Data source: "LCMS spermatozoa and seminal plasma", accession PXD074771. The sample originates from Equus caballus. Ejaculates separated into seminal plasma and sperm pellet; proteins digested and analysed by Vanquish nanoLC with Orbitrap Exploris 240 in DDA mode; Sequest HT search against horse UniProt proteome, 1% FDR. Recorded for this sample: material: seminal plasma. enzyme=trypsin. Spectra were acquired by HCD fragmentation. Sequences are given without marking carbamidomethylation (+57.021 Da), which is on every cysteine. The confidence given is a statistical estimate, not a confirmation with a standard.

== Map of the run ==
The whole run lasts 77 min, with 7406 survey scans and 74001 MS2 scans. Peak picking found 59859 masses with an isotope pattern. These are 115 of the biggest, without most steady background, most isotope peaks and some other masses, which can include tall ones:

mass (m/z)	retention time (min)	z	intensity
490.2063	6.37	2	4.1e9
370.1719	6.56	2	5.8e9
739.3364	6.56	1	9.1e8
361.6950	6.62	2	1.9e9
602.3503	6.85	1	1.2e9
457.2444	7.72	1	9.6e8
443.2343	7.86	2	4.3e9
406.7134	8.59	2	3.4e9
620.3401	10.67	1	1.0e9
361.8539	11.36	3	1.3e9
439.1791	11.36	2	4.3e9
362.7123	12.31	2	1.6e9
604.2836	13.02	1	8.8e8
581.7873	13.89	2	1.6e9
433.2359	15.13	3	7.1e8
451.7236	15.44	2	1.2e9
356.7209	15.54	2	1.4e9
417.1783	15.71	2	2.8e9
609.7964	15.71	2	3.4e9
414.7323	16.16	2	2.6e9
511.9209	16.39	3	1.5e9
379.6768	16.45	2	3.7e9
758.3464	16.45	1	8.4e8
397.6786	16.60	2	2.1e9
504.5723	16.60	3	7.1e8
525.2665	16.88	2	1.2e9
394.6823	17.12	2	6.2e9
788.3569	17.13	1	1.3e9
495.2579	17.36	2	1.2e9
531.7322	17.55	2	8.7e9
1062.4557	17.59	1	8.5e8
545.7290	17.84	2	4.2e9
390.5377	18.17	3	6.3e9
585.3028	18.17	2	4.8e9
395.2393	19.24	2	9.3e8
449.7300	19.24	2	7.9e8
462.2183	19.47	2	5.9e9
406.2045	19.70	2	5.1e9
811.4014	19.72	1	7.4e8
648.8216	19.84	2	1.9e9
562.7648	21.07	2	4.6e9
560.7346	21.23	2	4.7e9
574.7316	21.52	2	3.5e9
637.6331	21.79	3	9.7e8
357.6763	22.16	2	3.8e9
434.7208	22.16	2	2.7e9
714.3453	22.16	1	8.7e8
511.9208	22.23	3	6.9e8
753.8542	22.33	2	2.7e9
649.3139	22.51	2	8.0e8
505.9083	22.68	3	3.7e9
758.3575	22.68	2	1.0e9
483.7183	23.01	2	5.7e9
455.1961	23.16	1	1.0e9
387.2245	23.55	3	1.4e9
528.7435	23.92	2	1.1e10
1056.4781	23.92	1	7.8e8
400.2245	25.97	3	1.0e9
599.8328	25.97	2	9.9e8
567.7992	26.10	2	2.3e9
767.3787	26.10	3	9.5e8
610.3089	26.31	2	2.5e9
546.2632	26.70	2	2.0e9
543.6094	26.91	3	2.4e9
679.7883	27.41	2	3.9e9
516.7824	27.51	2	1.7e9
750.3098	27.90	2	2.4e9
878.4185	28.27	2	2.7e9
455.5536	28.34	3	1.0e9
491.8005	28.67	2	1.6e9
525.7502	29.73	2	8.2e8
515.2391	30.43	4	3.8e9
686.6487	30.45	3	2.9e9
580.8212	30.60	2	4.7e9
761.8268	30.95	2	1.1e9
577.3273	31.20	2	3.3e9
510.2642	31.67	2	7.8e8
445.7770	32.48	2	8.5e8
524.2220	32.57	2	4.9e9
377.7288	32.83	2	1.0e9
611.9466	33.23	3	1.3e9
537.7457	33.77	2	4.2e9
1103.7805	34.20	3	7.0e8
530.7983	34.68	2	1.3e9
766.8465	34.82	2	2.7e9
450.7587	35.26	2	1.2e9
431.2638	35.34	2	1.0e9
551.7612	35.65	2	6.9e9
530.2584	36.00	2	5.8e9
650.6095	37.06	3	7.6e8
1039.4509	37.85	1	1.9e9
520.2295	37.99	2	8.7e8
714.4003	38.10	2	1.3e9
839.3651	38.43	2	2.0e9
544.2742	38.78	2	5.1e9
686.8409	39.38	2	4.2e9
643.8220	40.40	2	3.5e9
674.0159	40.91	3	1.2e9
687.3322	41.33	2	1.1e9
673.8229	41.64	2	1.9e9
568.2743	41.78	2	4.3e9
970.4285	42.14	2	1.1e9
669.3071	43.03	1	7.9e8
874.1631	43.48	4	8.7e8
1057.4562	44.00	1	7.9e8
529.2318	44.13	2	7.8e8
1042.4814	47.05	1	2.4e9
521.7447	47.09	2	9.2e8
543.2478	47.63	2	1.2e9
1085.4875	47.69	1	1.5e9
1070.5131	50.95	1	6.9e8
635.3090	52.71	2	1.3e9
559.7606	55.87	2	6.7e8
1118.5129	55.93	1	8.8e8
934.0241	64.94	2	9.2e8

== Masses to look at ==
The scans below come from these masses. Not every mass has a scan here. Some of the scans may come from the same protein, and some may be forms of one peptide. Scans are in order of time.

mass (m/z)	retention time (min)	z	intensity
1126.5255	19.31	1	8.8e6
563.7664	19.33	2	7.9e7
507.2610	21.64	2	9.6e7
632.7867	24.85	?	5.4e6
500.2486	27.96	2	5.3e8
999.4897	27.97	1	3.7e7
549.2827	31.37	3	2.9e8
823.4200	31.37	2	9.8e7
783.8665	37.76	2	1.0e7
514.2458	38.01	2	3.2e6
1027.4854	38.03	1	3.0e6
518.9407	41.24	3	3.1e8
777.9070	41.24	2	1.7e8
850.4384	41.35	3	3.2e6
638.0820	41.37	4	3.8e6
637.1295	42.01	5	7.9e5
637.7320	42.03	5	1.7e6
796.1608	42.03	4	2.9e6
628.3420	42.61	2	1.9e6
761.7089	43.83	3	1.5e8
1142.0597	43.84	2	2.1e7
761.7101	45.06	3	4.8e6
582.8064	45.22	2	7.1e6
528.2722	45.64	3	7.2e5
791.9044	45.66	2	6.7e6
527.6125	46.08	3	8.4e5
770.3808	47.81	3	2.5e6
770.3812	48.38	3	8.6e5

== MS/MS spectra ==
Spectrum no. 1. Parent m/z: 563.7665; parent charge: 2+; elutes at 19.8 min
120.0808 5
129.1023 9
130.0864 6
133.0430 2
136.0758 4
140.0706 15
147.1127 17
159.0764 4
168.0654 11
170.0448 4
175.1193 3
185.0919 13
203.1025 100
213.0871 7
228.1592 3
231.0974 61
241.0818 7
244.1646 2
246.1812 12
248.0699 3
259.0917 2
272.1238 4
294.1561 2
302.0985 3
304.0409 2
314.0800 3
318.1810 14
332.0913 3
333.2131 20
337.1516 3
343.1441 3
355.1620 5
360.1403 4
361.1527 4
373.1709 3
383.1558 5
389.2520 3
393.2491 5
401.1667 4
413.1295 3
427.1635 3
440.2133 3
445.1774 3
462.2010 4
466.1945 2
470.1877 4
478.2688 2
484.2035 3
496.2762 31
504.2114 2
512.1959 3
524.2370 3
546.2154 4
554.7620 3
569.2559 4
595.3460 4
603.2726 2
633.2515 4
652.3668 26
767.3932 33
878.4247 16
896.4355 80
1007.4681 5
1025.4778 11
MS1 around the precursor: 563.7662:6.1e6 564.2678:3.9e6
Assignments: 203.1025 [a2]; 896.4355 [y8]; 231.0974 [b2]; 767.3932 [y7]; 496.2762 [y4]; 652.3668 [y6]; 333.2131 [y3]; 147.1127 [y1]; 878.4247 [y8-H2O]; 246.1812 [y2]; 1025.4778 [y9]; 129.1023 [y1-H2O]; 213.0871 [b2-H2O]; 241.0818 [internal EE-H2O]; 130.0864 [y1-NH3]; 1007.4681 [y9-H2O]; 136.0758 [immonium Y]; 401.1667 [internal EDGV]; 595.3460 [y5]; 360.1403 [b3]; 272.1238 [internal DGV]; 554.7620 [parent-H2O++]; 302.0985 [internal EDG]; 259.0917 [internal EE]; 478.2688 [y4-H2O]
Candidate sequences:
1. TEEDGVYSVK (prob. 99%)
From: Lipocalin/cytosolic fatty-acid binding domain-containing protein (LOC111770574, A0A3Q2HX90)

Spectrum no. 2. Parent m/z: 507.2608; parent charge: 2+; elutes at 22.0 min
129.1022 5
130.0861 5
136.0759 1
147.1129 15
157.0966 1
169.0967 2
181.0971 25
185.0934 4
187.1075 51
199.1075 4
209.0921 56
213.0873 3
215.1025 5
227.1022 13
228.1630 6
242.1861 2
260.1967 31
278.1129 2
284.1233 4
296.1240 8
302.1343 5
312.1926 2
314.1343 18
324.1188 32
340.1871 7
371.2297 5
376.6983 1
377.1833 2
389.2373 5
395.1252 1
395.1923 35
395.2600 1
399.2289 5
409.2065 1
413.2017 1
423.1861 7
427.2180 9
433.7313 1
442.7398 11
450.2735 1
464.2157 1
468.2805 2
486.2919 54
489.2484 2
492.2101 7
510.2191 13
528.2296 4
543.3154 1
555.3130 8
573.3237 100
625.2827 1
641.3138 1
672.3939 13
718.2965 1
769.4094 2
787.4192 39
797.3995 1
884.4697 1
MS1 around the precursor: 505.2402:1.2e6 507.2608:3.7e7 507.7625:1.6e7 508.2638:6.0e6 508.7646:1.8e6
Assignments: 573.3237 [y5]; 209.0921 [b2-H2O]; 486.2919 [y4]; 187.1075 [internal VS]; 787.4192 [y7]; 324.1188 [b3-H2O]; 260.1967 [y2]; 314.1343 [a3]; 147.1129 [y1]; 672.3939 [y6]; 227.1022 [b2]; 510.2191 [b5-H2O]; 442.7398 [y8++]; 427.2180 [internal SPEI]; 555.3130 [y5-H2O]; 340.1871 [internal PEI]; 423.1861 [b4-H2O]; 130.0861 [y1-NH3]; 302.1343 [internal DVS]; 215.1025 [internal DV]; 371.2297 [y3-H2O]; 389.2373 [y3]; 129.1022 [y1-H2O]; 199.1075 [a2]; 284.1233 [internal DVS-H2O]; 185.0934 [internal SP]; 528.2296 [b5]; 213.0873 [internal PD]; 169.0967 [internal VS-H2O]; 769.4094 [y7-H2O]; 242.1861 [y2-H2O]; 468.2805 [y4-H2O]; 157.0966 [internal SP-CO]; 625.2827 [b6]; 413.2017 [internal VSPE]; 433.7313 [y8-H2O++]; 884.4697 [y8]
Candidate sequences:
1. EPDVSPEIK (prob. 70%)
2. EPDVSPELK (prob. 30%)
The sequence fits with Ile and with Leu.
From: Lipocalin/cytosolic fatty-acid binding domain-containing protein (LOC111770574, A0A3Q2HX90)

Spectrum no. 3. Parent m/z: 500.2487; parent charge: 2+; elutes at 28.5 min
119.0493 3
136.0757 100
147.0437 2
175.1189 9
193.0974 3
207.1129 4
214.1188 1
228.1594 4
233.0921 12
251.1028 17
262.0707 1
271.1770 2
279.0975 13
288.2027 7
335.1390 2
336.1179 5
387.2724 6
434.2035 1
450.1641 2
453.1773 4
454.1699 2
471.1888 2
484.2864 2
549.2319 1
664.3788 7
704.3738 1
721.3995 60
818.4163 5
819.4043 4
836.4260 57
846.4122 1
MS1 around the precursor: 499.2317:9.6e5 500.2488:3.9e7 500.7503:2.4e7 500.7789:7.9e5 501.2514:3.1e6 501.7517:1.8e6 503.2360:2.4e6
Assignments: 136.0757 [immonium Y]; 721.3995 [y6]; 836.4260 [y7]; 251.1028 [a2]; 279.0975 [b2]; 175.1189 [y1]; 288.2027 [y2]; 664.3788 [y5]; 387.2724 [y3]; 818.4163 [y7-H2O]; 336.1179 [b3]; 819.4043 [y7-NH3]; 271.1770 [y2-NH3]; 484.2864 [y4-NH3]; 450.1641 [internal DGYN]; 704.3738 [y6-NH3]; 434.2035 [internal GYNV]; 214.1188 [internal NV]
Candidate sequences:
1. YDGYNVLR (prob. 99%)
From: Lipocalin/cytosolic fatty-acid binding domain-containing protein (LOC111770574, A0A3Q2HX90)

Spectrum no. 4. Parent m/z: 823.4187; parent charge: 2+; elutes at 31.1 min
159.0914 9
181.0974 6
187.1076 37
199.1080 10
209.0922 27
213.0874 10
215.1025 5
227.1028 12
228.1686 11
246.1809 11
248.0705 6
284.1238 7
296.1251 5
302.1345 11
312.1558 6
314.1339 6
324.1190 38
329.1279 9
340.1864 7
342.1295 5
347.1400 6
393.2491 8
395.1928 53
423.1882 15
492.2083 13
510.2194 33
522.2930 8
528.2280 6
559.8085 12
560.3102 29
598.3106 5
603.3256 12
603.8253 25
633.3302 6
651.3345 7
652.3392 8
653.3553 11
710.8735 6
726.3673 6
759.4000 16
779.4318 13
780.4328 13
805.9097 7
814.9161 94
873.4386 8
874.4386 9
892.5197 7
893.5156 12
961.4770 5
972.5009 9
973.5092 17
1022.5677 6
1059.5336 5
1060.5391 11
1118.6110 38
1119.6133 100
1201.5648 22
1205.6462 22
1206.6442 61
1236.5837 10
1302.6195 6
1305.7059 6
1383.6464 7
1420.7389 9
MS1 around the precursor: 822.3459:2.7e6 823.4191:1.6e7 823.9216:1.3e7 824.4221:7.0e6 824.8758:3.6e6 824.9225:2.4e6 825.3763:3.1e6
Assignments: 1118.6110 [y9]; 324.1190 [b3-H2O]; 510.2194 [b5-H2O]; 209.0922 [b2-H2O]; 1205.6462 [y10]; 423.1882 [b4-H2O]; 780.4328 [y6 isotope]; 779.4318 [y6]; 559.8085 [y9++]; 603.3256 [y10++]; 227.1028 [b2]; 228.1686 [y2-H2O]; 302.1345 [internal DVS]; 246.1809 [y2]; 199.1080 [a2]; 522.2930 [y4]; 393.2491 [y3]; 651.3345 [y5]; 284.1238 [internal DVS-H2O]; 340.1864 [internal PEI]; 892.5197 [y7]; 633.3302 [y5-H2O]; 312.1558 [internal PDV]; 726.3673 [internal PEIKEE]; 528.2280 [b5]; 314.1339 [a3]; 342.1295 [b3]
Candidate sequences:
1. EPDVSPEIKEEFVK (prob. 70%)
2. EPDVSPELKEEFVK (prob. 30%)
The sequence fits with Ile and with Leu.
From: Lipocalin/cytosolic fatty-acid binding domain-containing protein (LOC111770574, A0A3Q2HX90)

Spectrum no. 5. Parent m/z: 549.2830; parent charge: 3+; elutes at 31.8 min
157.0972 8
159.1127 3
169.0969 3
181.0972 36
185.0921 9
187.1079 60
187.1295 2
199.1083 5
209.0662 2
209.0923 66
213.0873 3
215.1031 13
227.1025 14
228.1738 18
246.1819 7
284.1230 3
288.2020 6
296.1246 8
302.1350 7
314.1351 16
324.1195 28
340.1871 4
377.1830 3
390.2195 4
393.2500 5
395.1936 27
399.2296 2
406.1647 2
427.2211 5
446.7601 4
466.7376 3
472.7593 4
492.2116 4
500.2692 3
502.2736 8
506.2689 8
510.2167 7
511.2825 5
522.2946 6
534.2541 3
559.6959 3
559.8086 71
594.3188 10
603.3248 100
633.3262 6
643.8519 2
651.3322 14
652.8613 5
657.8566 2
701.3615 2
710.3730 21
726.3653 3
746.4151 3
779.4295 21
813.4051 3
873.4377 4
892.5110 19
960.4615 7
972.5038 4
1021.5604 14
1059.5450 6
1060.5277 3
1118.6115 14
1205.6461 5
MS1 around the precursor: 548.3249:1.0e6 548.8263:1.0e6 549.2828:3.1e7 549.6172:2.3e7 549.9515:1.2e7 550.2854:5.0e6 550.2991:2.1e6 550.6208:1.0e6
Assignments: 603.3248 [y10++]; 559.8086 [y9++]; 209.0923 [b2-H2O]; 187.1079 [internal VS]; 324.1195 [b3-H2O]; 779.4295 [y6]; 710.3730 [y12++]; 892.5110 [y7]; 314.1351 [a3]; 1118.6115 [y9]; 227.1025 [b2]; 651.3322 [y5]; 1021.5604 [y8]; 215.1031 [internal DV]; 594.3188 [y10-H2O++]; 185.0921 [internal SP]; 502.2736 [y8-H2O++]; 506.2689 [y13+++]; 157.0972 [internal SP-CO]; 246.1819 [y2]; 302.1350 [internal DVS]; 510.2167 [b5-H2O]; 633.3262 [y5-H2O]; 522.2946 [y4]; 199.1083 [a2]; 1205.6461 [y10]; 511.2825 [y8++]; 393.2500 [y3]; 652.8613 [y11++]; 427.2211 [internal SPEI]; 446.7601 [y7++]; 390.2195 [y6++]; 340.1871 [internal PEI]; 213.0873 [internal PD]; 726.3653 [internal PEIKEE]; 284.1230 [internal DVS-H2O]; 169.0969 [internal VS-H2O]; 500.2692 [internal EIKE]; 159.1127 [internal VS-CO]; 534.2541 [internal KEEF]; 701.3615 [y12-H2O++]; 406.1647 [internal EEF]; 643.8519 [y11-H2O++]
Candidate sequences:
1. EPDVSPEIKEEFVK (prob. 70%)
2. EPDVSPELKEEFVK (prob. 30%)
The sequence fits with Ile and with Leu.
From: Lipocalin/cytosolic fatty-acid binding domain-containing protein (LOC111770574, A0A3Q2HX90)

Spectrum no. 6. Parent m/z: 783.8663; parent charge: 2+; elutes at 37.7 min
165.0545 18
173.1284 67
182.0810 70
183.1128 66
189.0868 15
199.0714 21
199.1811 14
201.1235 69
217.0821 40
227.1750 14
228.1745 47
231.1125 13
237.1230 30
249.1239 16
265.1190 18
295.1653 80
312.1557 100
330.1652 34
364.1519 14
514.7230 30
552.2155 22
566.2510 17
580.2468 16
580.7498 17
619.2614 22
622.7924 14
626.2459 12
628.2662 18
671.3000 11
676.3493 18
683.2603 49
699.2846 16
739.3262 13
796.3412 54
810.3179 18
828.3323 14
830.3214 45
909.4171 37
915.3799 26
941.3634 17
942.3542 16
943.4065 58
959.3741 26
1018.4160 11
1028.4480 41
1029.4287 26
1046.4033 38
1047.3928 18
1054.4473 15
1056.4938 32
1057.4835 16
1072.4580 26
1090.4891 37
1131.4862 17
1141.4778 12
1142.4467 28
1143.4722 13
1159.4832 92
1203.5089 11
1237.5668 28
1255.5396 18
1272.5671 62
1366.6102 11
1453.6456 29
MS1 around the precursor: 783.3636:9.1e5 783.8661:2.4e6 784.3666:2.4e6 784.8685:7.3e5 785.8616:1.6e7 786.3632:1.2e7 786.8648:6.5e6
Assignments: 312.1557 [b3-H2O]; 1159.4832 [b10]; 295.1653 [y2]; 182.0810 [y1]; 201.1235 [b2]; 173.1284 [a2]; 183.1128 [b2-H2O]; 1272.5671 [b11]; 1028.4480 [b9]; 217.0821 [internal SE]; 1090.4891 [y9]; 330.1652 [b3]; 514.7230 [b9++]; 1453.6456 [y12]; 1142.4467 [b10-NH3]; 1237.5668 [y10]; 199.0714 [internal SE-H2O]; 676.3493 [y5]; 1255.5396 [b11-NH3]; 1131.4862 [a10]; 580.7498 [b10++ isotope]; 580.2468 [b10++]; 189.0868 [internal SE-CO]; 364.1519 [internal SEF]; 227.1750 [internal IL]; 199.1811 [internal IL-CO]; 1141.4778 [b10-H2O]; 1366.6102 [y11]
Candidate sequences:
1. ISEFGNNEHMILY (prob. 99%)
From: Lipocalin/cytosolic fatty-acid binding domain-containing protein (LOC111770574, A0A3Q2HX90)

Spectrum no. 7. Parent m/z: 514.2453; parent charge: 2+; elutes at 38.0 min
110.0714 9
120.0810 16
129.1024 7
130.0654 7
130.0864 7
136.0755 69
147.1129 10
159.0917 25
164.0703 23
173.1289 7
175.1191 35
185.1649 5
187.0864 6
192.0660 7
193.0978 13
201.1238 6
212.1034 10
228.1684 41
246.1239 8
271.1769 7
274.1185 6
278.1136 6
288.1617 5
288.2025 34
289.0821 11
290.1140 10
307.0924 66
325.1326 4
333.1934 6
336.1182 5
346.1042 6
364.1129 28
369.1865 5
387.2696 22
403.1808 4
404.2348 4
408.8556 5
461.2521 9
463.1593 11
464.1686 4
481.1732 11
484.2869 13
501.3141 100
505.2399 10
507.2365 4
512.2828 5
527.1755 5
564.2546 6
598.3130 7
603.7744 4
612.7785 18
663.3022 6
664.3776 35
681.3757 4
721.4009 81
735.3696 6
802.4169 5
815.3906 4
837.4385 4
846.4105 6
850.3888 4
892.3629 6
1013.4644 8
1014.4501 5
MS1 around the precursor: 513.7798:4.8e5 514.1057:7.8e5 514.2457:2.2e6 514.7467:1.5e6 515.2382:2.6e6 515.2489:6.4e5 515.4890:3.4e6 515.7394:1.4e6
Compared with scan 3, the neutral mass is about 27.99 Da heavier. Recurring here: scan 3's y1, y2, y3, y5 and y6. Shifted by that mass: scan 3's b2 to 307.0924, b3 to 364.1129.
Assignments: 501.3141 [y4]; 721.4009 [y6]; 136.0755 [immonium Y]; 307.0924 [b2]; 664.3776 [y5]; 175.1191 [y1]; 288.2025 [y2]; 364.1129 [b3]; 164.0703 [a1]; 387.2696 [y3]; 484.2869 [y4-NH3]; 289.0821 [b2-H2O]; 505.2399 [parent-H2O++]; 192.0660 [b1]; 271.1769 [y2-NH3]; 346.1042 [b3-H2O]; 278.1136 [internal YN]; 527.1755 [b4]; 336.1182 [a3]
Candidate sequences:
1. (fo)-YDGYNVLR (prob. 85%)
From: Lipocalin/cytosolic fatty-acid binding domain-containing protein (LOC111770574, A0A3Q2HX90)

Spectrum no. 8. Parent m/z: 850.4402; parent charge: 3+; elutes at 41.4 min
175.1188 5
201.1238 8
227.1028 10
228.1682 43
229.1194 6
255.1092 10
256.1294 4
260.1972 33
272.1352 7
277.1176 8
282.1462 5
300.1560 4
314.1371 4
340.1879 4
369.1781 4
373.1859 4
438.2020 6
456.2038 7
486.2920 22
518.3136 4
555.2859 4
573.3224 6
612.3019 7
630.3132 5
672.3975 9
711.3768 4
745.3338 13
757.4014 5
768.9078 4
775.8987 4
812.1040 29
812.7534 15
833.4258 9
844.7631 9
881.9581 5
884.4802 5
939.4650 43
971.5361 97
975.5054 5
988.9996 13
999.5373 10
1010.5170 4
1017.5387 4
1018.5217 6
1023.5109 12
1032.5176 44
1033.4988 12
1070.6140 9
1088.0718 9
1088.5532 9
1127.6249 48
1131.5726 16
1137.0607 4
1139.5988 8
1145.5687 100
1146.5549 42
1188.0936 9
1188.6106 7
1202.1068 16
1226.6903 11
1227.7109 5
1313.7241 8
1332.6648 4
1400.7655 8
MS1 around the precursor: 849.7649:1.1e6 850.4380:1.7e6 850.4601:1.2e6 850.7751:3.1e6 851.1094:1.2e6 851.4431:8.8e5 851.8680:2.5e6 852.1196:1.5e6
Assignments: 1145.5687 [b19++]; 971.5361 [a8]; 1032.5176 [b17++]; 939.4650 [b15++]; 260.1972 [y2]; 812.1040 [y20+++]; 486.2920 [y4]; 1202.1068 [b20++]; 988.9996 [b16++]; 1023.5109 [b17-H2O++]; 227.1028 [internal EP]; 255.1092 [b2-NH3]; 999.5373 [b8]; 672.3975 [y6]; 844.7631 [parent-NH3+++]; 833.4258 [b13++]; 277.1176 [internal EF]; 1139.5988 [y19++]; 272.1352 [b2]; 573.3224 [y5]; 757.4014 [b6]; 884.4802 [y8]; 881.9581 [b14++]; 340.1879 [internal PEI]; 1017.5387 [y17++]; 775.8987 [y13++]; 768.9078 [b12++]; 1137.0607 [b19-NH3++]; 314.1371 [internal SPE]; 373.1859 [internal PFQ]
Candidate sequences:
1. DRPFQLLEFYAREPDVSPEIK (prob. 99%)
From: Lipocalin/cytosolic fatty-acid binding domain-containing protein (LOC111770574, A0A3Q2HX90)

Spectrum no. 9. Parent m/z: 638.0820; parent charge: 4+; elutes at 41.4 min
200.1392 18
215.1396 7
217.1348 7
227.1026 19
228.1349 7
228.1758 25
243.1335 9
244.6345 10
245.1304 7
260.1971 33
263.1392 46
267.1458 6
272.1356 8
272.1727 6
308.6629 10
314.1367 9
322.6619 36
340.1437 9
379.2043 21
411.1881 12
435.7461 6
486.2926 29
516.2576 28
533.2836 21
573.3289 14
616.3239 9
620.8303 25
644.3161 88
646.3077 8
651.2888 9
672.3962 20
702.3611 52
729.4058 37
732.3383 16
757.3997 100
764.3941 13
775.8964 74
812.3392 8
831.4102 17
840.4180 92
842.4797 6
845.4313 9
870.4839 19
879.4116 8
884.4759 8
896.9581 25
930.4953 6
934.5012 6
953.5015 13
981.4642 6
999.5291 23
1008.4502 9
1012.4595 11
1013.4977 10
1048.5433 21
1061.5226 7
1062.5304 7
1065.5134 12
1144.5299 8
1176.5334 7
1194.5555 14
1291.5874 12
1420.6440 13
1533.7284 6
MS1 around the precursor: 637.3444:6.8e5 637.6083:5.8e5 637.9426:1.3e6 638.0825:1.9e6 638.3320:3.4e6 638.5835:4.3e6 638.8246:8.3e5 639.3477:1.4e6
The same neutral mass as scan 8, at another charge and at about the same time. Shared peaks include scan 8's b6, b8, y2, y4, y5, y6, y8 and y13++.
Assignments: 757.3997 [b6]; 840.4180 [y14++]; 644.3161 [b5]; 775.8964 [y13++]; 702.3611 [y12++]; 729.4058 [a6]; 322.6619 [b5++]; 260.1971 [y2]; 486.2926 [y4]; 516.2576 [b4]; 896.9581 [y15++]; 620.8303 [y11++]; 999.5291 [b8]; 379.2043 [b6++]; 672.3962 [y6]; 870.4839 [b7]; 227.1026 [internal EP]; 831.4102 [y14-H2O++]; 573.3289 [y5]; 953.5015 [y16++]; 243.1335 [internal LE]; 616.3239 [a5]; 314.1367 [internal SPE]; 884.4759 [y8]; 272.1356 [b2]; 245.1304 [internal PF]; 215.1396 [internal LE-CO]; 217.1348 [internal PF-CO]; 435.7461 [b7++]
Candidate sequences:
1. DRPFQLLEFYAREPDVSPEIK (prob. 99%)
From: Lipocalin/cytosolic fatty-acid binding domain-containing protein (LOC111770574, A0A3Q2HX90)

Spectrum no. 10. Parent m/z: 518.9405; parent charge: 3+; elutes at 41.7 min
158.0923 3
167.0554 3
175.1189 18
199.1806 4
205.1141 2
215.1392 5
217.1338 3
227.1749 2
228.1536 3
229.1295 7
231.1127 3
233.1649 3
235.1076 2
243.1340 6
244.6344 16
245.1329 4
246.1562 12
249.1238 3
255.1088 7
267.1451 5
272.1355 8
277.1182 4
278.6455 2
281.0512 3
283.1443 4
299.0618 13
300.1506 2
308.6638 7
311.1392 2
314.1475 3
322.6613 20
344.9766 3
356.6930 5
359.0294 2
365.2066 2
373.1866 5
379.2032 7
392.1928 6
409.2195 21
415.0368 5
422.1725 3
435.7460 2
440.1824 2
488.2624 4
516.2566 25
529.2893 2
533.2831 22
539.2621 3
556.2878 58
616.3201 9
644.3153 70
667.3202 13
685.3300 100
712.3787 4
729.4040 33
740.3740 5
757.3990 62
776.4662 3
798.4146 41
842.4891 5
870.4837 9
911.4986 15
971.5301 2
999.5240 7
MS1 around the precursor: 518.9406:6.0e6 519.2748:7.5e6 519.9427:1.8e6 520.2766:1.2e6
Relative to scan 8, this peptide measures about 994.50 Da lighter. Recurring here: that scan's b2, b6 and b8. Shifted by that mass, divided by the ion's charge: scan 8's y13++ to 278.6455 (y4++ here).
Assignments: 685.3300 [y5]; 644.3153 [b5]; 757.3990 [b6]; 556.2878 [y4]; 798.4146 [y6]; 729.4040 [a6]; 516.2566 [b4]; 409.2195 [y3]; 322.6613 [b5++]; 175.1189 [y1]; 911.4986 [y7]; 667.3202 [y5-H2O]; 246.1562 [y2]; 616.3201 [a5]; 870.4837 [b7]; 272.1355 [b2]; 999.5240 [b8]; 379.2032 [b6++]; 255.1088 [b2-NH3]; 229.1295 [y2-NH3]; 392.1928 [y3-NH3]; 243.1340 [internal LE]; 740.3740 [b6-NH3]; 215.1392 [internal LE-CO]; 842.4891 [a7]; 373.1866 [internal PFQ]; 488.2624 [a4]; 199.1806 [internal LL-CO]; 277.1182 [internal EF]; 283.1443 [internal FY-CO]; 539.2621 [y4-NH3]; 314.1475 [b5-NH3++]; 158.0923 [y1-NH3]; 249.1238 [internal EF-CO]; 422.1725 [internal EFY-H2O]; 311.1392 [internal FY]; 235.1076 [internal YA]; 529.2893 [internal RPFQ]; 227.1749 [internal LL]; 440.1824 [internal EFY]; 278.6455 [y4++]; 205.1141 [y3++]; 971.5301 [a8]; 435.7460 [b7++]
Candidate sequences:
1. DRPFQLLEFYAR (prob. 99%)
From: Lipocalin/cytosolic fatty-acid binding domain-containing protein (LOC111770574, A0A3Q2HX90)

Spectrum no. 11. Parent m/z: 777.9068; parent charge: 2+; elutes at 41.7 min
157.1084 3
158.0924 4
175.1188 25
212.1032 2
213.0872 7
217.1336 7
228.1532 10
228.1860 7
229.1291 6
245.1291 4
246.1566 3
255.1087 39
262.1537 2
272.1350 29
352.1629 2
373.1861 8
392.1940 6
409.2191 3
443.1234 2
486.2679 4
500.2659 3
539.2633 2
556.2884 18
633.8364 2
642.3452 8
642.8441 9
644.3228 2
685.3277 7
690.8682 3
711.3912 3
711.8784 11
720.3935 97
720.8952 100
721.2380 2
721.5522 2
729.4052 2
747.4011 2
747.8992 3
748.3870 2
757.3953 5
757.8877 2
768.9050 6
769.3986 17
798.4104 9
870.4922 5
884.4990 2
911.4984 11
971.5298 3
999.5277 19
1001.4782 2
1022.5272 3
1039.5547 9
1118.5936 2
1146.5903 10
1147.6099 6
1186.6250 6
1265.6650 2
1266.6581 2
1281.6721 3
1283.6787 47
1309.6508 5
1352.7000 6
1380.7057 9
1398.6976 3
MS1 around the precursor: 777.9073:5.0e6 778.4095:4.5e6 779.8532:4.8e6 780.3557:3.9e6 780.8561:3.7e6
Same neutral mass as scan 10, at another charge and at about the same time. The peaks in common include that scan's b8, y1, y2, y3, y4, y5, y6 and y7.
Assignments: 720.8952 [y11++ isotope]; 720.3935 [y11++]; 1283.6787 [y10]; 255.1087 [b2-NH3]; 272.1350 [b2]; 175.1188 [y1]; 999.5277 [b8]; 556.2884 [y4]; 769.3986 [parent-NH3++]; 711.8784 [y11-NH3++]; 911.4984 [y7]; 1146.5903 [b9]; 1039.5547 [y8]; 1380.7057 [b11]; 798.4104 [y6]; 642.8441 [y10++ isotope]; 642.3452 [y10++]; 373.1861 [internal PFQ]; 685.3277 [y5]; 217.1336 [internal PF-CO]; 229.1291 [y2-NH3]; 1186.6250 [y9]; 392.1940 [y3-NH3]; 768.9050 [parent-H2O++]; 1352.7000 [a11]; 757.3953 [b6]; 1309.6508 [b10]; 870.4922 [b7]; 245.1291 [internal PF]; 158.0924 [y1-NH3]; 486.2679 [internal PFQL]; 500.2659 [b8++]; 711.3912 [y11-H2O++]; 409.2191 [y3]; 246.1566 [y2]; 1022.5272 [y8-NH3]; 971.5298 [a8]; 157.1084 [y1-H2O]; 729.4052 [a6]; 633.8364 [y10-NH3++]; 1266.6581 [y10-NH3]; 352.1629 [b3-NH3]; 1265.6650 [y10-H2O]; 644.3228 [b5]; 539.2633 [y4-NH3]; 1118.5936 [a9]
Candidate sequences:
1. DRPFQLLEFYAR (prob. 99%)
From: Lipocalin/cytosolic fatty-acid binding domain-containing protein (LOC111770574, A0A3Q2HX90)

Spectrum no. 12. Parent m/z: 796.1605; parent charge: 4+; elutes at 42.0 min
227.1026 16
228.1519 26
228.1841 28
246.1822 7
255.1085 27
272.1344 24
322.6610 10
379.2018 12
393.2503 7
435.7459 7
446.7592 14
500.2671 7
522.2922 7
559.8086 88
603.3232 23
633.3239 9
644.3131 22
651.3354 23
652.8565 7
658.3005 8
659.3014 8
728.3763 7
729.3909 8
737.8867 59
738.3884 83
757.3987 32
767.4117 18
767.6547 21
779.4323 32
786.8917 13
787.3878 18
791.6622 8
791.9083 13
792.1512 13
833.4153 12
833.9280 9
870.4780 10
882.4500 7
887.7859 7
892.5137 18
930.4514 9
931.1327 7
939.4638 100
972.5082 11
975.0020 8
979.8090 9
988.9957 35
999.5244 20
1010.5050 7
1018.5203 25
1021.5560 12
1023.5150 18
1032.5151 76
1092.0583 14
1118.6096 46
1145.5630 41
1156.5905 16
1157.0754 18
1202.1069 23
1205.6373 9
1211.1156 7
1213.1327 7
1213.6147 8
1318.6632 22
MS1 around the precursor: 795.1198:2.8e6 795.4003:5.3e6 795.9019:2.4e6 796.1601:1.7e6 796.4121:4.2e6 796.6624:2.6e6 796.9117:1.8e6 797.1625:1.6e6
Compared with scan 9, the neutral mass is about 632.31 Da heavier. The peaks in common include scan 9's b2, b5, b5++, b6, b6++, b7, b7++ and b8. Shifted by that mass, divided by the ion's charge: scan 9's y2 to 892.5137 (y7 here), y4 to 1118.6096 (y9 here), y5 to 1205.6373 (y10 here), y12++ to 1018.5203 (y17++ here), y13++ to 1092.0583 (y18++ here).
Assignments: 939.4638 [b15++]; 559.8086 [y9++]; 1032.5151 [b17++]; 1118.6096 [y9]; 1145.5630 [b19++]; 988.9957 [b16++]; 779.4323 [y6]; 757.3987 [b6]; 255.1085 [b2-NH3]; 1018.5203 [y17++]; 272.1344 [b2]; 603.3232 [y10++]; 651.3354 [y5]; 1202.1069 [b20++]; 644.3131 [b5]; 999.5244 [b8]; 1023.5150 [b17-H2O++]; 892.5137 [y7]; 227.1026 [internal EP]; 1156.5905 [y19++]; 446.7592 [y7++]; 1092.0583 [y18++]; 791.9083 [parent-NH3++++]; 379.2018 [b6++]; 833.4153 [b13++]; 1021.5560 [y8]; 870.4780 [b7]; 322.6610 [b5++]; 1205.6373 [y10]; 930.4514 [b23+++]; 633.3239 [y5-H2O]; 791.6622 [parent-H2O++++]; 522.2922 [y4]; 652.8565 [y11++]; 246.1822 [y2]; 500.2671 [b8++]; 1213.1327 [y20++]; 435.7459 [b7++]; 393.2503 [y3]; 728.3763 [y18+++]
Candidate sequences:
1. DRPFQLLEFYAREPDVSPEIKEEFVK (prob. 99%)
From: Lipocalin/cytosolic fatty-acid binding domain-containing protein (LOC111770574, A0A3Q2HX90)

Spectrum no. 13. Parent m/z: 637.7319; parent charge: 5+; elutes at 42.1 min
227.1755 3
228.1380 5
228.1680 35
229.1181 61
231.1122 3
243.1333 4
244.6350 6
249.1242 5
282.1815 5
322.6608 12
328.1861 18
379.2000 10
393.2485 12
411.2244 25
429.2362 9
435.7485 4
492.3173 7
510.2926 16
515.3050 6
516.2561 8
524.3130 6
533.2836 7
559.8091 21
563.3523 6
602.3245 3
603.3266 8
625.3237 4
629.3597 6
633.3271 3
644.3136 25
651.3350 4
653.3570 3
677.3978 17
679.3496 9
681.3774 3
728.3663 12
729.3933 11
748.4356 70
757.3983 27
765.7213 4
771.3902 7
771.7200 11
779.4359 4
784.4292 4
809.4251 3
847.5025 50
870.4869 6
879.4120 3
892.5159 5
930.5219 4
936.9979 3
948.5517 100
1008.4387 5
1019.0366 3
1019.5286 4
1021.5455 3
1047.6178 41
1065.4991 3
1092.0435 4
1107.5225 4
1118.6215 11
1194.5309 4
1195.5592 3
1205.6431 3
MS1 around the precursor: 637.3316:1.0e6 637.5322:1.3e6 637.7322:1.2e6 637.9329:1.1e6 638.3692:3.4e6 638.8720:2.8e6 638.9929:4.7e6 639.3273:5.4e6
Assignments: 757.3983 [b6]; 644.3136 [b5]; 559.8091 [y9++]; 393.2485 [y3]; 322.6608 [b5++]; 728.3663 [y18+++]; 771.7200 [y19+++ isotope]; 1118.6215 [y9]; 379.2000 [b6++]; 679.3496 [y17+++]; 516.2561 [b4]; 603.3266 [y10++]; 771.3902 [y19+++]; 870.4869 [b7]; 892.5159 [y7]; 651.3350 [y5]; 435.7485 [b7++]; 779.4359 [y6]; 1092.0435 [y18++]; 1021.5455 [y8]; 1205.6431 [y10]; 936.9979 [y16++]; 633.3271 [y5-H2O]
Candidate sequences:
1. DRPFQLLEFYAREPDVSPEIKEEFVK picked at isotope +3 (prob. 99%)
From: Lipocalin/cytosolic fatty-acid binding domain-containing protein (LOC111770574, A0A3Q2HX90)

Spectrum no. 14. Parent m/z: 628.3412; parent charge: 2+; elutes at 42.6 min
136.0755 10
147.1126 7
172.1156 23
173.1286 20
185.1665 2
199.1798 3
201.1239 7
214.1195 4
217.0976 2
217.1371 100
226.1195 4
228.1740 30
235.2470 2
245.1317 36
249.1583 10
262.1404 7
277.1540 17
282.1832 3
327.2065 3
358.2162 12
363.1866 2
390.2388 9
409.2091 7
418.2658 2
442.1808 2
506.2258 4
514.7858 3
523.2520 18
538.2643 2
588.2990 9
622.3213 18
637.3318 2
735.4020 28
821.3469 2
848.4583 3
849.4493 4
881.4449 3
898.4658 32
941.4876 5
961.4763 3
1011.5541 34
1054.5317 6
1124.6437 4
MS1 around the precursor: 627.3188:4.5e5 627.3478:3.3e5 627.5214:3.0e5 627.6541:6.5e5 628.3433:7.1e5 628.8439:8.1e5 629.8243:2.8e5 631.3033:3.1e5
Assignments: 217.1371 [a2]; 245.1317 [b2]; 1011.5541 [y8]; 898.4658 [y7]; 735.4020 [y6]; 523.2520 [y4]; 622.3213 [y5]; 277.1540 [internal LY]; 358.2162 [b3]; 249.1583 [internal LY-CO]; 136.0755 [immonium Y]; 390.2388 [internal ILY]; 409.2091 [y3]; 262.1404 [y2]; 147.1126 [y1]; 214.1195 [internal VN]; 506.2258 [y4-NH3]; 1124.6437 [y9]; 881.4449 [y7-NH3]
Candidate sequences:
1. MILYLVNFDK (prob. 99%)
From: Lipocalin/cytosolic fatty-acid binding domain-containing protein (LOC111770574, A0A3Q2HX90)

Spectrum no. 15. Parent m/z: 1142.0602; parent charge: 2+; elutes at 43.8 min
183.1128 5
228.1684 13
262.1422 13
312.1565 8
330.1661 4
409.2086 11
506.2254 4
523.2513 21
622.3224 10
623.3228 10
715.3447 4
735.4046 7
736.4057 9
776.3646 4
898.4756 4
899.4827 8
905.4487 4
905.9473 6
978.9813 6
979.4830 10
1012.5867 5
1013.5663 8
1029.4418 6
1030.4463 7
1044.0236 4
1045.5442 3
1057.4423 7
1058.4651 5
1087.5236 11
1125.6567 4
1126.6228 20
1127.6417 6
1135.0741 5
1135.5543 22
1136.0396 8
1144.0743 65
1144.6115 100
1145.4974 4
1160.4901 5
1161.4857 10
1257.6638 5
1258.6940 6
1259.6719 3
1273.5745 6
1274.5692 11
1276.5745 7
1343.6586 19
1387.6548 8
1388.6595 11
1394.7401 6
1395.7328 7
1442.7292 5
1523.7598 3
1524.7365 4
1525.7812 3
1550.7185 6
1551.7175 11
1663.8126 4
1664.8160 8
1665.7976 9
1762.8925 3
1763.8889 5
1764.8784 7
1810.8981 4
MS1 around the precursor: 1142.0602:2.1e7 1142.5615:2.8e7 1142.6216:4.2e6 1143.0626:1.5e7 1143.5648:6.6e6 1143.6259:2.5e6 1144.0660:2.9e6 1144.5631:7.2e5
Compared with scan 14, the neutral mass is about 1027.44 Da heavier. Recurring here: that scan's y2, y3, y4, y5, y6 and y7.
Assignments: 523.2513 [y4]; 262.1422 [y2]; 409.2086 [y3]; 622.3224 [y5]; 312.1565 [b3-H2O]; 735.4046 [y6]; 183.1128 [b2-H2O]; 506.2254 [y4-NH3]; 898.4756 [y7]; 330.1661 [b3]
Candidate sequences:
1. ISEFGNNEHMILYLVNFDK (prob. 90%)
From: Lipocalin/cytosolic fatty-acid binding domain-containing protein (LOC111770574, A0A3Q2HX90)

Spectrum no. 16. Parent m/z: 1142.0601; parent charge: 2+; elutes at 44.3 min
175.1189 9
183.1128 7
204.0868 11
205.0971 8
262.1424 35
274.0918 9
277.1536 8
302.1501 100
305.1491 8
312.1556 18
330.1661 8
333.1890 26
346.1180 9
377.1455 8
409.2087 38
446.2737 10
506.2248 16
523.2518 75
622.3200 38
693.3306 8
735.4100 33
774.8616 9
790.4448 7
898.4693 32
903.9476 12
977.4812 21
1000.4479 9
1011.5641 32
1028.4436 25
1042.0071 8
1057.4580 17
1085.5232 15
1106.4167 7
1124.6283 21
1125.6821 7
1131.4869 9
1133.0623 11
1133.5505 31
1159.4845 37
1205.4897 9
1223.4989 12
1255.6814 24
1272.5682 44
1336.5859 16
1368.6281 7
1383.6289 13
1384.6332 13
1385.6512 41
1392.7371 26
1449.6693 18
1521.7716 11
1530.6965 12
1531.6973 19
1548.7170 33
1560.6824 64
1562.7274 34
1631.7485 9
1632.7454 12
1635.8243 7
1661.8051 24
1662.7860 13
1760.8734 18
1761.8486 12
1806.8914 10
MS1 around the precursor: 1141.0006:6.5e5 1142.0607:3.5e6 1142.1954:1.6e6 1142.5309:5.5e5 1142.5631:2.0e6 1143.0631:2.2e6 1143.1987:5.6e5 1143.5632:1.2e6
The same precursor as scan 15. Shared peaks include that scan's b3, y2, y3, y4, y5, y6 and y7.
Assignments: 523.2518 [y4]; 1272.5682 [b11]; 1385.6512 [b12]; 409.2087 [y3]; 622.3200 [y5]; 1159.4845 [b10]; 262.1424 [y2]; 1548.7170 [b13]; 735.4100 [y6]; 898.4693 [y7]; 1133.5505 [parent-NH3++]; 1392.7371 [y11]; 1028.4436 [b9]; 1255.6814 [y10]; 1661.8051 [b14]; 1124.6283 [y9]; 977.4812 [y16++]; 1531.6973 [b13-NH3]; 1760.8734 [b15]; 312.1556 [b3-H2O]; 506.2248 [y4-NH3]; 1085.5232 [y18++]; 1530.6965 [b13-H2O]; 903.9476 [y15++]; 1521.7716 [y12]; 1133.0623 [parent-H2O++]; 1806.8914 [y15]; 1000.4479 [a9]; 774.8616 [b13++]; 1131.4869 [a10]; 1042.0071 [y17++]; 330.1661 [b3]; 377.1455 [internal NFD]; 205.0971 [internal FG]; 277.1536 [internal LY]; 693.3306 [b12++]; 183.1128 [b2-H2O]; 1368.6281 [b12-NH3]; 1635.8243 [y13]
Candidate sequences:
1. ISEFGNNEHMILYLVNFDK (prob. 99%)
From: Lipocalin/cytosolic fatty-acid binding domain-containing protein (LOC111770574, A0A3Q2HX90)

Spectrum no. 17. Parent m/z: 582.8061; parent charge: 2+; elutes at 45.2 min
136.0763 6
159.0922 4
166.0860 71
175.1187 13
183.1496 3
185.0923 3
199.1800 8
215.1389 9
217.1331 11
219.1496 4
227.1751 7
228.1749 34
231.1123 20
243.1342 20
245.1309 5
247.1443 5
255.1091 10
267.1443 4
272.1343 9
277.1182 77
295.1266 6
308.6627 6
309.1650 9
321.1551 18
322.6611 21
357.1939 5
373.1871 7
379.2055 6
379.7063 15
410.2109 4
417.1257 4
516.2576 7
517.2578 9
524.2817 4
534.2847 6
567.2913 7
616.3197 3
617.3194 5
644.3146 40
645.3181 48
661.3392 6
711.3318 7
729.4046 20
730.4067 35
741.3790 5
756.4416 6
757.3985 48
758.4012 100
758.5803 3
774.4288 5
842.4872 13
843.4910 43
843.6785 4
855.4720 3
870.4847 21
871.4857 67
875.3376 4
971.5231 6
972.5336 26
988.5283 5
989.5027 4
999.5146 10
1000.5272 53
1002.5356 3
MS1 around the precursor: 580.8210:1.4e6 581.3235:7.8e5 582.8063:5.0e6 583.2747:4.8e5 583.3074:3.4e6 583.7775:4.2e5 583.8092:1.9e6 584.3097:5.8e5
Against scan 11, the neutral mass is about 390.20 Da lighter. Shared peaks include that scan's b2, b5, b6, b7 and b8. Moved by the same mass: scan 11's y4 to 166.0860 (y1 here), y5 to 295.1266 (y2 here).
Assignments: 277.1182 [y2-H2O]; 166.0860 [y1]; 757.3985 [b6]; 644.3146 [b5]; 322.6611 [b5++]; 870.4847 [b7]; 729.4046 [a6]; 842.4872 [a7]; 999.5146 [b8]; 255.1091 [b2-NH3]; 272.1343 [b2]; 373.1871 [internal PFQ]; 516.2576 [b4]; 295.1266 [y2]; 379.2055 [b6++]; 616.3197 [a5]
Candidate sequences:
1. DRPFQLLEF (prob. 99%)
From: Lipocalin/cytosolic fatty-acid binding domain-containing protein (LOC111770574, A0A3Q2HX90)

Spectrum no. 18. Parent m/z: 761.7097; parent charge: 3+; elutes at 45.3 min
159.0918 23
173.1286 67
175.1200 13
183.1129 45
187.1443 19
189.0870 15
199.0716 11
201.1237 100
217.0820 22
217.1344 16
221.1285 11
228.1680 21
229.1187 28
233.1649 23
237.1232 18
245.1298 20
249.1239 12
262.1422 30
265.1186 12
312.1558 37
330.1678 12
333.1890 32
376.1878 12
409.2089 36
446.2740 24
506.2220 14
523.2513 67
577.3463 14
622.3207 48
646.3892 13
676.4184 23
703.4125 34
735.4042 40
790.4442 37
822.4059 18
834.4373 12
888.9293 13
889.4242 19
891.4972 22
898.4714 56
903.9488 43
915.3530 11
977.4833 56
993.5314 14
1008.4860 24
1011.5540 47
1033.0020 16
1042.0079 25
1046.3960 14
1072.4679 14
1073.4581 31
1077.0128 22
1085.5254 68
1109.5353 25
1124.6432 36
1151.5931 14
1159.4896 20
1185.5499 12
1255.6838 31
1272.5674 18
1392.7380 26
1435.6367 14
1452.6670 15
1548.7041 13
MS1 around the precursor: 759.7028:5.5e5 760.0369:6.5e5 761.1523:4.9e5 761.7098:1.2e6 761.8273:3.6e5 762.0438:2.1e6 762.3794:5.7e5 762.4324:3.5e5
Same neutral mass as scan 15, at another charge, but 2 min later. Recurring here: scan 15's b3, y2, y3, y4, y5, y6 and y7.
Assignments: 201.1237 [b2]; 1085.5254 [y18++]; 173.1286 [a2]; 523.2513 [y4]; 898.4714 [y7]; 977.4833 [y16++]; 622.3207 [y5]; 1011.5540 [y8]; 183.1129 [b2-H2O]; 903.9488 [y15++]; 735.4042 [y6]; 312.1558 [b3-H2O]; 409.2089 [y3]; 1124.6432 [y9]; 1255.6838 [y10]; 262.1422 [y2]; 1392.7380 [y11]; 1042.0079 [y17++]; 217.0820 [internal SE]; 1077.0128 [y18-NH3++]; 1159.4896 [b10]; 1272.5674 [b11]; 822.4059 [b14-H2O++]; 1033.0020 [y17-H2O++]; 189.0870 [internal SE-CO]; 506.2220 [y4-NH3]; 993.5314 [y8-H2O]; 1548.7041 [b13]; 330.1678 [b3]; 199.0716 [internal SE-H2O]
Candidate sequences:
1. ISEFGNNEHMILYLVNFDK (prob. 99%)
From: Lipocalin/cytosolic fatty-acid binding domain-containing protein (LOC111770574, A0A3Q2HX90)

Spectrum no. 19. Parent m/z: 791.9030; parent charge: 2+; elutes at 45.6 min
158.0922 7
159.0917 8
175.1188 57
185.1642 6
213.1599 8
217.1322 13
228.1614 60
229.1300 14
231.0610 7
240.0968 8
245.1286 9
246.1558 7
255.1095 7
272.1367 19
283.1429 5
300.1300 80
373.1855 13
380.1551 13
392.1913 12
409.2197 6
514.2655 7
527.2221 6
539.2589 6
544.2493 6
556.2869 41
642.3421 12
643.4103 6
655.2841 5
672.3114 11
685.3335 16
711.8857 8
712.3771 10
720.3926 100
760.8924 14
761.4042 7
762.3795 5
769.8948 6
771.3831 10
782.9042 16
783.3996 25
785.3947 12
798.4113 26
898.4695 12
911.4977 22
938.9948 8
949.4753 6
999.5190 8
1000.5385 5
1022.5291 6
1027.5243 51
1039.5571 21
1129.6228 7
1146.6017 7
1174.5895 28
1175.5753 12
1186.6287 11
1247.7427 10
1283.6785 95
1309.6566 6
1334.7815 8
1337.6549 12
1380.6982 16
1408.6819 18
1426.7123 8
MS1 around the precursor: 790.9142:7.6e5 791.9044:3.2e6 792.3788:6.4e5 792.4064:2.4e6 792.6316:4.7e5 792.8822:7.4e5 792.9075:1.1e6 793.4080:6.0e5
Against scan 10, the neutral mass is about 27.99 Da heavier. Recurring here: scan 10's y1, y2, y3, y4, y5, y6 and y7. Moved by the same mass: scan 10's b2 to 300.1300, b4 to 544.2493, b5 to 672.3114, b6 to 785.3947, b7 to 898.4695.
Assignments: 720.3926 [y11++]; 1283.6785 [y10]; 300.1300 [b2]; 175.1188 [y1]; 1027.5243 [b8]; 556.2869 [y4]; 1174.5895 [b9]; 798.4113 [y6]; 783.3996 [parent-H2O++ isotope]; 911.4977 [y7]; 1039.5571 [y8]; 272.1367 [a2]; 1408.6819 [b11]; 782.9042 [parent-H2O++]; 685.3335 [y5]; 1380.6982 [a11]; 229.1300 [y2-NH3]; 217.1322 [internal PF-CO]; 373.1855 [internal PFQ]; 380.1551 [b3-NH3]; 1337.6549 [b10]; 642.3421 [y10++]; 392.1913 [y3-NH3]; 898.4695 [b7]; 785.3947 [b6]; 672.3114 [b5]; 1186.6287 [y9]; 245.1286 [internal PF]; 999.5190 [a8]; 711.8857 [y11-NH3++]; 246.1558 [y2]; 158.0922 [y1-NH3]; 514.2655 [b8++]; 539.2589 [y4-NH3]; 527.2221 [b4-NH3]; 409.2197 [y3]; 544.2493 [b4]; 1309.6566 [a10]; 1022.5291 [y8-NH3]; 655.2841 [b5-NH3]
Candidate sequences:
1. (fo)-DRPFQLLEFYAR (prob. 85%)
From: Lipocalin/cytosolic fatty-acid binding domain-containing protein (LOC111770574, A0A3Q2HX90)

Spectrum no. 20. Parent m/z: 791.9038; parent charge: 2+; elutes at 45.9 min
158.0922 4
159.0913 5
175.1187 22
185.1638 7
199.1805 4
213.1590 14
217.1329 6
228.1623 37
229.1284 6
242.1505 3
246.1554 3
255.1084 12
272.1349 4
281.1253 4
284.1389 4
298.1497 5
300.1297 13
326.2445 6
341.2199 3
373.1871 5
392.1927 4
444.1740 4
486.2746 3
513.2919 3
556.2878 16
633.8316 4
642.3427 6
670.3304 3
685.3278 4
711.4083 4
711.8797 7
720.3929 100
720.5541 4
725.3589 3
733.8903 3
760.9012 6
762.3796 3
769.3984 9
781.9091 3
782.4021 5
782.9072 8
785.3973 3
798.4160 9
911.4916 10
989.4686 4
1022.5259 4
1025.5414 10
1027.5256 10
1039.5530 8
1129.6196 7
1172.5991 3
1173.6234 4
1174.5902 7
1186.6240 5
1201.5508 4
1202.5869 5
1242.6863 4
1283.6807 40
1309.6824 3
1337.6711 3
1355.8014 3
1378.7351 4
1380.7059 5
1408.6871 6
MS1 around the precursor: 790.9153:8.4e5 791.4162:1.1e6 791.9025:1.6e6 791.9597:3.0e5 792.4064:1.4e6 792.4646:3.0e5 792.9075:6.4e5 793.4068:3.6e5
Same precursor as scan 19 and at about the same time. Recurring here: scan 19's y5, y6, y7, y8, y9, y10, y10++ and y11++.
Assignments: 720.3929 [y11++]; 1283.6807 [y10]; 175.1187 [y1]; 556.2878 [y4]; 300.1297 [b2]; 1027.5256 [b8]; 911.4916 [y7]; 798.4160 [y6]; 782.9072 [parent-H2O++]; 1039.5530 [y8]; 1174.5902 [b9]; 711.8797 [y11-NH3++]; 229.1284 [y2-NH3]; 1408.6871 [b11]; 642.3427 [y10++]; 373.1871 [internal PFQ]; 1186.6240 [y9]; 392.1927 [y3-NH3]; 685.3278 [y5]; 158.0922 [y1-NH3]; 272.1349 [a2]; 633.8316 [y10-NH3++]; 1022.5259 [y8-NH3]; 785.3973 [b6]; 1337.6711 [b10]; 246.1554 [y2]; 486.2746 [internal PFQL]; 242.1505 [internal QL]
Candidate sequences:
1. (fo)-DRPFQLLEFYAR (prob. 85%)
From: Lipocalin/cytosolic fatty-acid binding domain-containing protein (LOC111770574, A0A3Q2HX90)

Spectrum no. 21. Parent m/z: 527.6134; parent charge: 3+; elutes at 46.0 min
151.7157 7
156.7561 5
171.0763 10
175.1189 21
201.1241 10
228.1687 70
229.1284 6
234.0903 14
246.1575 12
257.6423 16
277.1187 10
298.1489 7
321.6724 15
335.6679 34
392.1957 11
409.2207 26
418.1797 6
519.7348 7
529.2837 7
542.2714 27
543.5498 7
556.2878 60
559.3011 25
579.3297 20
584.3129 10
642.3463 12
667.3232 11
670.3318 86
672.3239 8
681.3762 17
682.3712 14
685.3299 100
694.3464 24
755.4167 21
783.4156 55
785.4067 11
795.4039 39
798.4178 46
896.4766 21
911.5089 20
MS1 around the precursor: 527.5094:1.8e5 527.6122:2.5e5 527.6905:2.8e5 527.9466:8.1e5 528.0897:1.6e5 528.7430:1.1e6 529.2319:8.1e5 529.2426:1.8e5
Relative to scan 10, the neutral mass is about 26.02 Da heavier. Recurring here: scan 10's y1, y2, y3, y4, y5, y6 and y7. Shifted by that mass, divided by the ion's charge: scan 10's b2 to 298.1489, b4 to 542.2714, b5 to 670.3318, b5++ to 335.6679, b6 to 783.4156.
Assignments: 685.3299 [y5]; 670.3318 [b5]; 556.2878 [y4]; 783.4156 [b6]; 798.4178 [y6]; 335.6679 [b5++]; 542.2714 [b4]; 409.2207 [y3]; 175.1189 [y1]; 755.4167 [a6]; 911.5089 [y7]; 642.3463 [y10++]; 246.1575 [y2]; 667.3232 [y5-H2O]; 392.1957 [y3-NH3]; 277.1187 [internal EF]; 298.1489 [b2]; 229.1284 [y2-NH3]
Candidate sequences:
1. (+26)-DRPFQLLEFYAR (prob. 85%)
From: Lipocalin/cytosolic fatty-acid binding domain-containing protein (LOC111770574, A0A3Q2HX90)

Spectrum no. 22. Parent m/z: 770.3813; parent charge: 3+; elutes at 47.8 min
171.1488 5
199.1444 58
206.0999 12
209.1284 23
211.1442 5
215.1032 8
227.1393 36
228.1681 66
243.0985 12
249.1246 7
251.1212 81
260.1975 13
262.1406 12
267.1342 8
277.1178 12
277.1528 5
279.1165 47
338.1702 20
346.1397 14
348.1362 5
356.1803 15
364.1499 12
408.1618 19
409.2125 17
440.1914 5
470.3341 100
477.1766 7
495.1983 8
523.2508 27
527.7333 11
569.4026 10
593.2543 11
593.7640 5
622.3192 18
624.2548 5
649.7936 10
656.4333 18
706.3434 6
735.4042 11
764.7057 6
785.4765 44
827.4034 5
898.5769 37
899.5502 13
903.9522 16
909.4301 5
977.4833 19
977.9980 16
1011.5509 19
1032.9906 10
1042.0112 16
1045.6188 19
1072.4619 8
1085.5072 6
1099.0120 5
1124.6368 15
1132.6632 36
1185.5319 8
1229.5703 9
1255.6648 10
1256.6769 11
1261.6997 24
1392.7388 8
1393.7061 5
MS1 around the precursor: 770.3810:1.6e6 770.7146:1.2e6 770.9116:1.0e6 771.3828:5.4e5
Against scan 18, the neutral mass is about 26.01 Da heavier. Shared peaks include scan 18's y8, y9, y10, y11, y15++, y16++, y17++ and y18++. Moved by the same mass: that scan's b2 to 227.1393, b3 to 356.1803.
Assignments: 199.1444 [a2]; 227.1393 [b2]; 523.2508 [y4]; 209.1284 [b2-H2O]; 338.1702 [b3-H2O]; 977.4833 [y16++]; 1011.5509 [y8]; 622.3192 [y5]; 409.2125 [y3]; 1042.0112 [y17++]; 903.9522 [y15++]; 1124.6368 [y9]; 356.1803 [b3]; 346.1397 [internal SEF-H2O]; 262.1406 [y2]; 364.1499 [internal SEF]; 1256.6769 [y10 isotope]; 593.2543 [b10++]; 527.7333 [b9++]; 735.4042 [y6]; 1032.9906 [y17-H2O++]; 1255.6648 [y10]; 649.7936 [b11++]; 495.1983 [internal NNEH]; 1392.7388 [y11]; 706.3434 [b12++]; 1085.5072 [y18++]; 764.7057 [parent-NH3+++]
Candidate sequences:
1. (+26)-ISEFGNNEHMILYLVNFDK (prob. 80%)
From: Lipocalin/cytosolic fatty-acid binding domain-containing protein (LOC111770574, A0A3Q2HX90), if the peptide is right

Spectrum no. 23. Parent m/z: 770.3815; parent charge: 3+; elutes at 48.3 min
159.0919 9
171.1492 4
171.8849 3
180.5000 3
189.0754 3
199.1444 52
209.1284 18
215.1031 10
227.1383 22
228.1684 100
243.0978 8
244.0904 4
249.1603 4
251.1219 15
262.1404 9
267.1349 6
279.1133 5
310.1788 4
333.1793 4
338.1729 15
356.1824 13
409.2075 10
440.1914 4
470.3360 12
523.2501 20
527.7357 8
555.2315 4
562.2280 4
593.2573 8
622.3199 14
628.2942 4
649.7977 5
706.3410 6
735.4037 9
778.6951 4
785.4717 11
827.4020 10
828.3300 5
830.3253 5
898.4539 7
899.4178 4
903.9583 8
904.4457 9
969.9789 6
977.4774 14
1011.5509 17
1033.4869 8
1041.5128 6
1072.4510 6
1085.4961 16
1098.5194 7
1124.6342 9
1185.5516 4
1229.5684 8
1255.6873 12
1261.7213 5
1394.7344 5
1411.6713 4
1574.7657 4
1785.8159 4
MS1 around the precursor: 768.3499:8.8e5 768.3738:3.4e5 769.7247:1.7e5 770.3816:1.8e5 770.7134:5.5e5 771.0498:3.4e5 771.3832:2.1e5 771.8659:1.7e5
Relative to scan 18, the neutral mass is about 26.02 Da heavier. Shared peaks include scan 18's y5, y6, y7, y8, y9, y10, y15++ and y16++. Moved by the same mass: scan 18's b2 to 227.1383, b3 to 356.1824.
Assignments: 199.1444 [a2]; 227.1383 [b2]; 523.2501 [y4]; 209.1284 [b2-H2O]; 1011.5509 [y8]; 338.1729 [b3-H2O]; 977.4774 [y16++]; 622.3199 [y5]; 356.1824 [b3]; 1255.6873 [y10]; 409.2075 [y3]; 262.1404 [y2]; 1124.6342 [y9]; 735.4037 [y6]; 593.2573 [b10++]; 1033.4869 [y17-NH3++]; 527.7357 [b9++]; 903.9583 [y15++]; 898.4539 [y7]; 706.3410 [b12++]; 649.7977 [b11++]; 1411.6713 [b12]
Candidate sequences:
1. (+26)-ISEFGNNEHMILYLVNFDK (prob. 70%)
From: Lipocalin/cytosolic fatty-acid binding domain-containing protein (LOC111770574, A0A3Q2HX90), if the peptide is right

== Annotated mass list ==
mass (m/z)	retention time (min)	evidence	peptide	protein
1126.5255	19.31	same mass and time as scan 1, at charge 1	TEEDGVYSVK	Lipocalin/cytosolic fatty-acid binding domain-containing protein (A0A3Q2HX90)
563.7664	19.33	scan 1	TEEDGVYSVK	Lipocalin/cytosolic fatty-acid binding domain-containing protein (A0A3Q2HX90)
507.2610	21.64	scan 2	EPDVSPEIK (I or L uncertain)	Lipocalin/cytosolic fatty-acid binding domain-containing protein (A0A3Q2HX90)
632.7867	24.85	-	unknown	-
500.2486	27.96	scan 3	YDGYNVLR	Lipocalin/cytosolic fatty-acid binding domain-containing protein (A0A3Q2HX90)
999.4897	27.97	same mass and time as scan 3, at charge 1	YDGYNVLR	Lipocalin/cytosolic fatty-acid binding domain-containing protein (A0A3Q2HX90)
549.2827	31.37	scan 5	EPDVSPEIKEEFVK (I or L uncertain)	Lipocalin/cytosolic fatty-acid binding domain-containing protein (A0A3Q2HX90)
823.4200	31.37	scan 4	EPDVSPEIKEEFVK (I or L uncertain)	Lipocalin/cytosolic fatty-acid binding domain-containing protein (A0A3Q2HX90)
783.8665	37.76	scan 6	ISEFGNNEHMILY	Lipocalin/cytosolic fatty-acid binding domain-containing protein (A0A3Q2HX90)
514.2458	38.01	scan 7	(fo)-YDGYNVLR	Lipocalin/cytosolic fatty-acid binding domain-containing protein (A0A3Q2HX90)
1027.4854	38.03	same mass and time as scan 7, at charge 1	(fo)-YDGYNVLR	Lipocalin/cytosolic fatty-acid binding domain-containing protein (A0A3Q2HX90)
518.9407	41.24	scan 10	DRPFQLLEFYAR	Lipocalin/cytosolic fatty-acid binding domain-containing protein (A0A3Q2HX90)
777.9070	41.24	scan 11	DRPFQLLEFYAR	Lipocalin/cytosolic fatty-acid binding domain-containing protein (A0A3Q2HX90)
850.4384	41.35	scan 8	DRPFQLLEFYAREPDVSPEIK	Lipocalin/cytosolic fatty-acid binding domain-containing protein (A0A3Q2HX90)
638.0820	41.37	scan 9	DRPFQLLEFYAREPDVSPEIK	Lipocalin/cytosolic fatty-acid binding domain-containing protein (A0A3Q2HX90)
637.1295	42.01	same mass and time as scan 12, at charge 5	DRPFQLLEFYAREPDVSPEIKEEFVK	Lipocalin/cytosolic fatty-acid binding domain-containing protein (A0A3Q2HX90)
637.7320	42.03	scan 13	DRPFQLLEFYAREPDVSPEIKEEFVK picked at isotope +3	Lipocalin/cytosolic fatty-acid binding domain-containing protein (A0A3Q2HX90)
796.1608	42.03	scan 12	DRPFQLLEFYAREPDVSPEIKEEFVK	Lipocalin/cytosolic fatty-acid binding domain-containing protein (A0A3Q2HX90)
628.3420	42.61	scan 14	MILYLVNFDK	Lipocalin/cytosolic fatty-acid binding domain-containing protein (A0A3Q2HX90)
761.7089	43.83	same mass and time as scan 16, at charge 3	ISEFGNNEHMILYLVNFDK	Lipocalin/cytosolic fatty-acid binding domain-containing protein (A0A3Q2HX90)
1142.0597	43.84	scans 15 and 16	ISEFGNNEHMILYLVNFDK	Lipocalin/cytosolic fatty-acid binding domain-containing protein (A0A3Q2HX90)
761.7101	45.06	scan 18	ISEFGNNEHMILYLVNFDK	Lipocalin/cytosolic fatty-acid binding domain-containing protein (A0A3Q2HX90)
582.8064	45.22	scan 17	DRPFQLLEF	Lipocalin/cytosolic fatty-acid binding domain-containing protein (A0A3Q2HX90)
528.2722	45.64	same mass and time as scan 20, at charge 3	(fo)-DRPFQLLEFYAR	Lipocalin/cytosolic fatty-acid binding domain-containing protein (A0A3Q2HX90)
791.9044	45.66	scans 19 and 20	(fo)-DRPFQLLEFYAR	Lipocalin/cytosolic fatty-acid binding domain-containing protein (A0A3Q2HX90)
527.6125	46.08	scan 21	(+26)-DRPFQLLEFYAR	Lipocalin/cytosolic fatty-acid binding domain-containing protein (A0A3Q2HX90)
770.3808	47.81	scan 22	(+26)-ISEFGNNEHMILYLVNFDK (uncertain)	Lipocalin/cytosolic fatty-acid binding domain-containing protein (A0A3Q2HX90), if the peptide is right
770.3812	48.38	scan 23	(+26)-ISEFGNNEHMILYLVNFDK (uncertain)	Lipocalin/cytosolic fatty-acid binding domain-containing protein (A0A3Q2HX90), if the peptide is right

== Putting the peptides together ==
- Scans 1, 2, 3, 4, 5, 6, 7, 8, 9, 10, 11, 12, 13, 14, 15, 16, 17, 18, 19, 20 and 21: 11 peptides of Lipocalin/cytosolic fatty-acid binding domain-containing protein (LOC111770574, A0A3Q2HX90). These scans cover residues 93-155 of its 187 residues. Scans 22 and 23 may belong here too.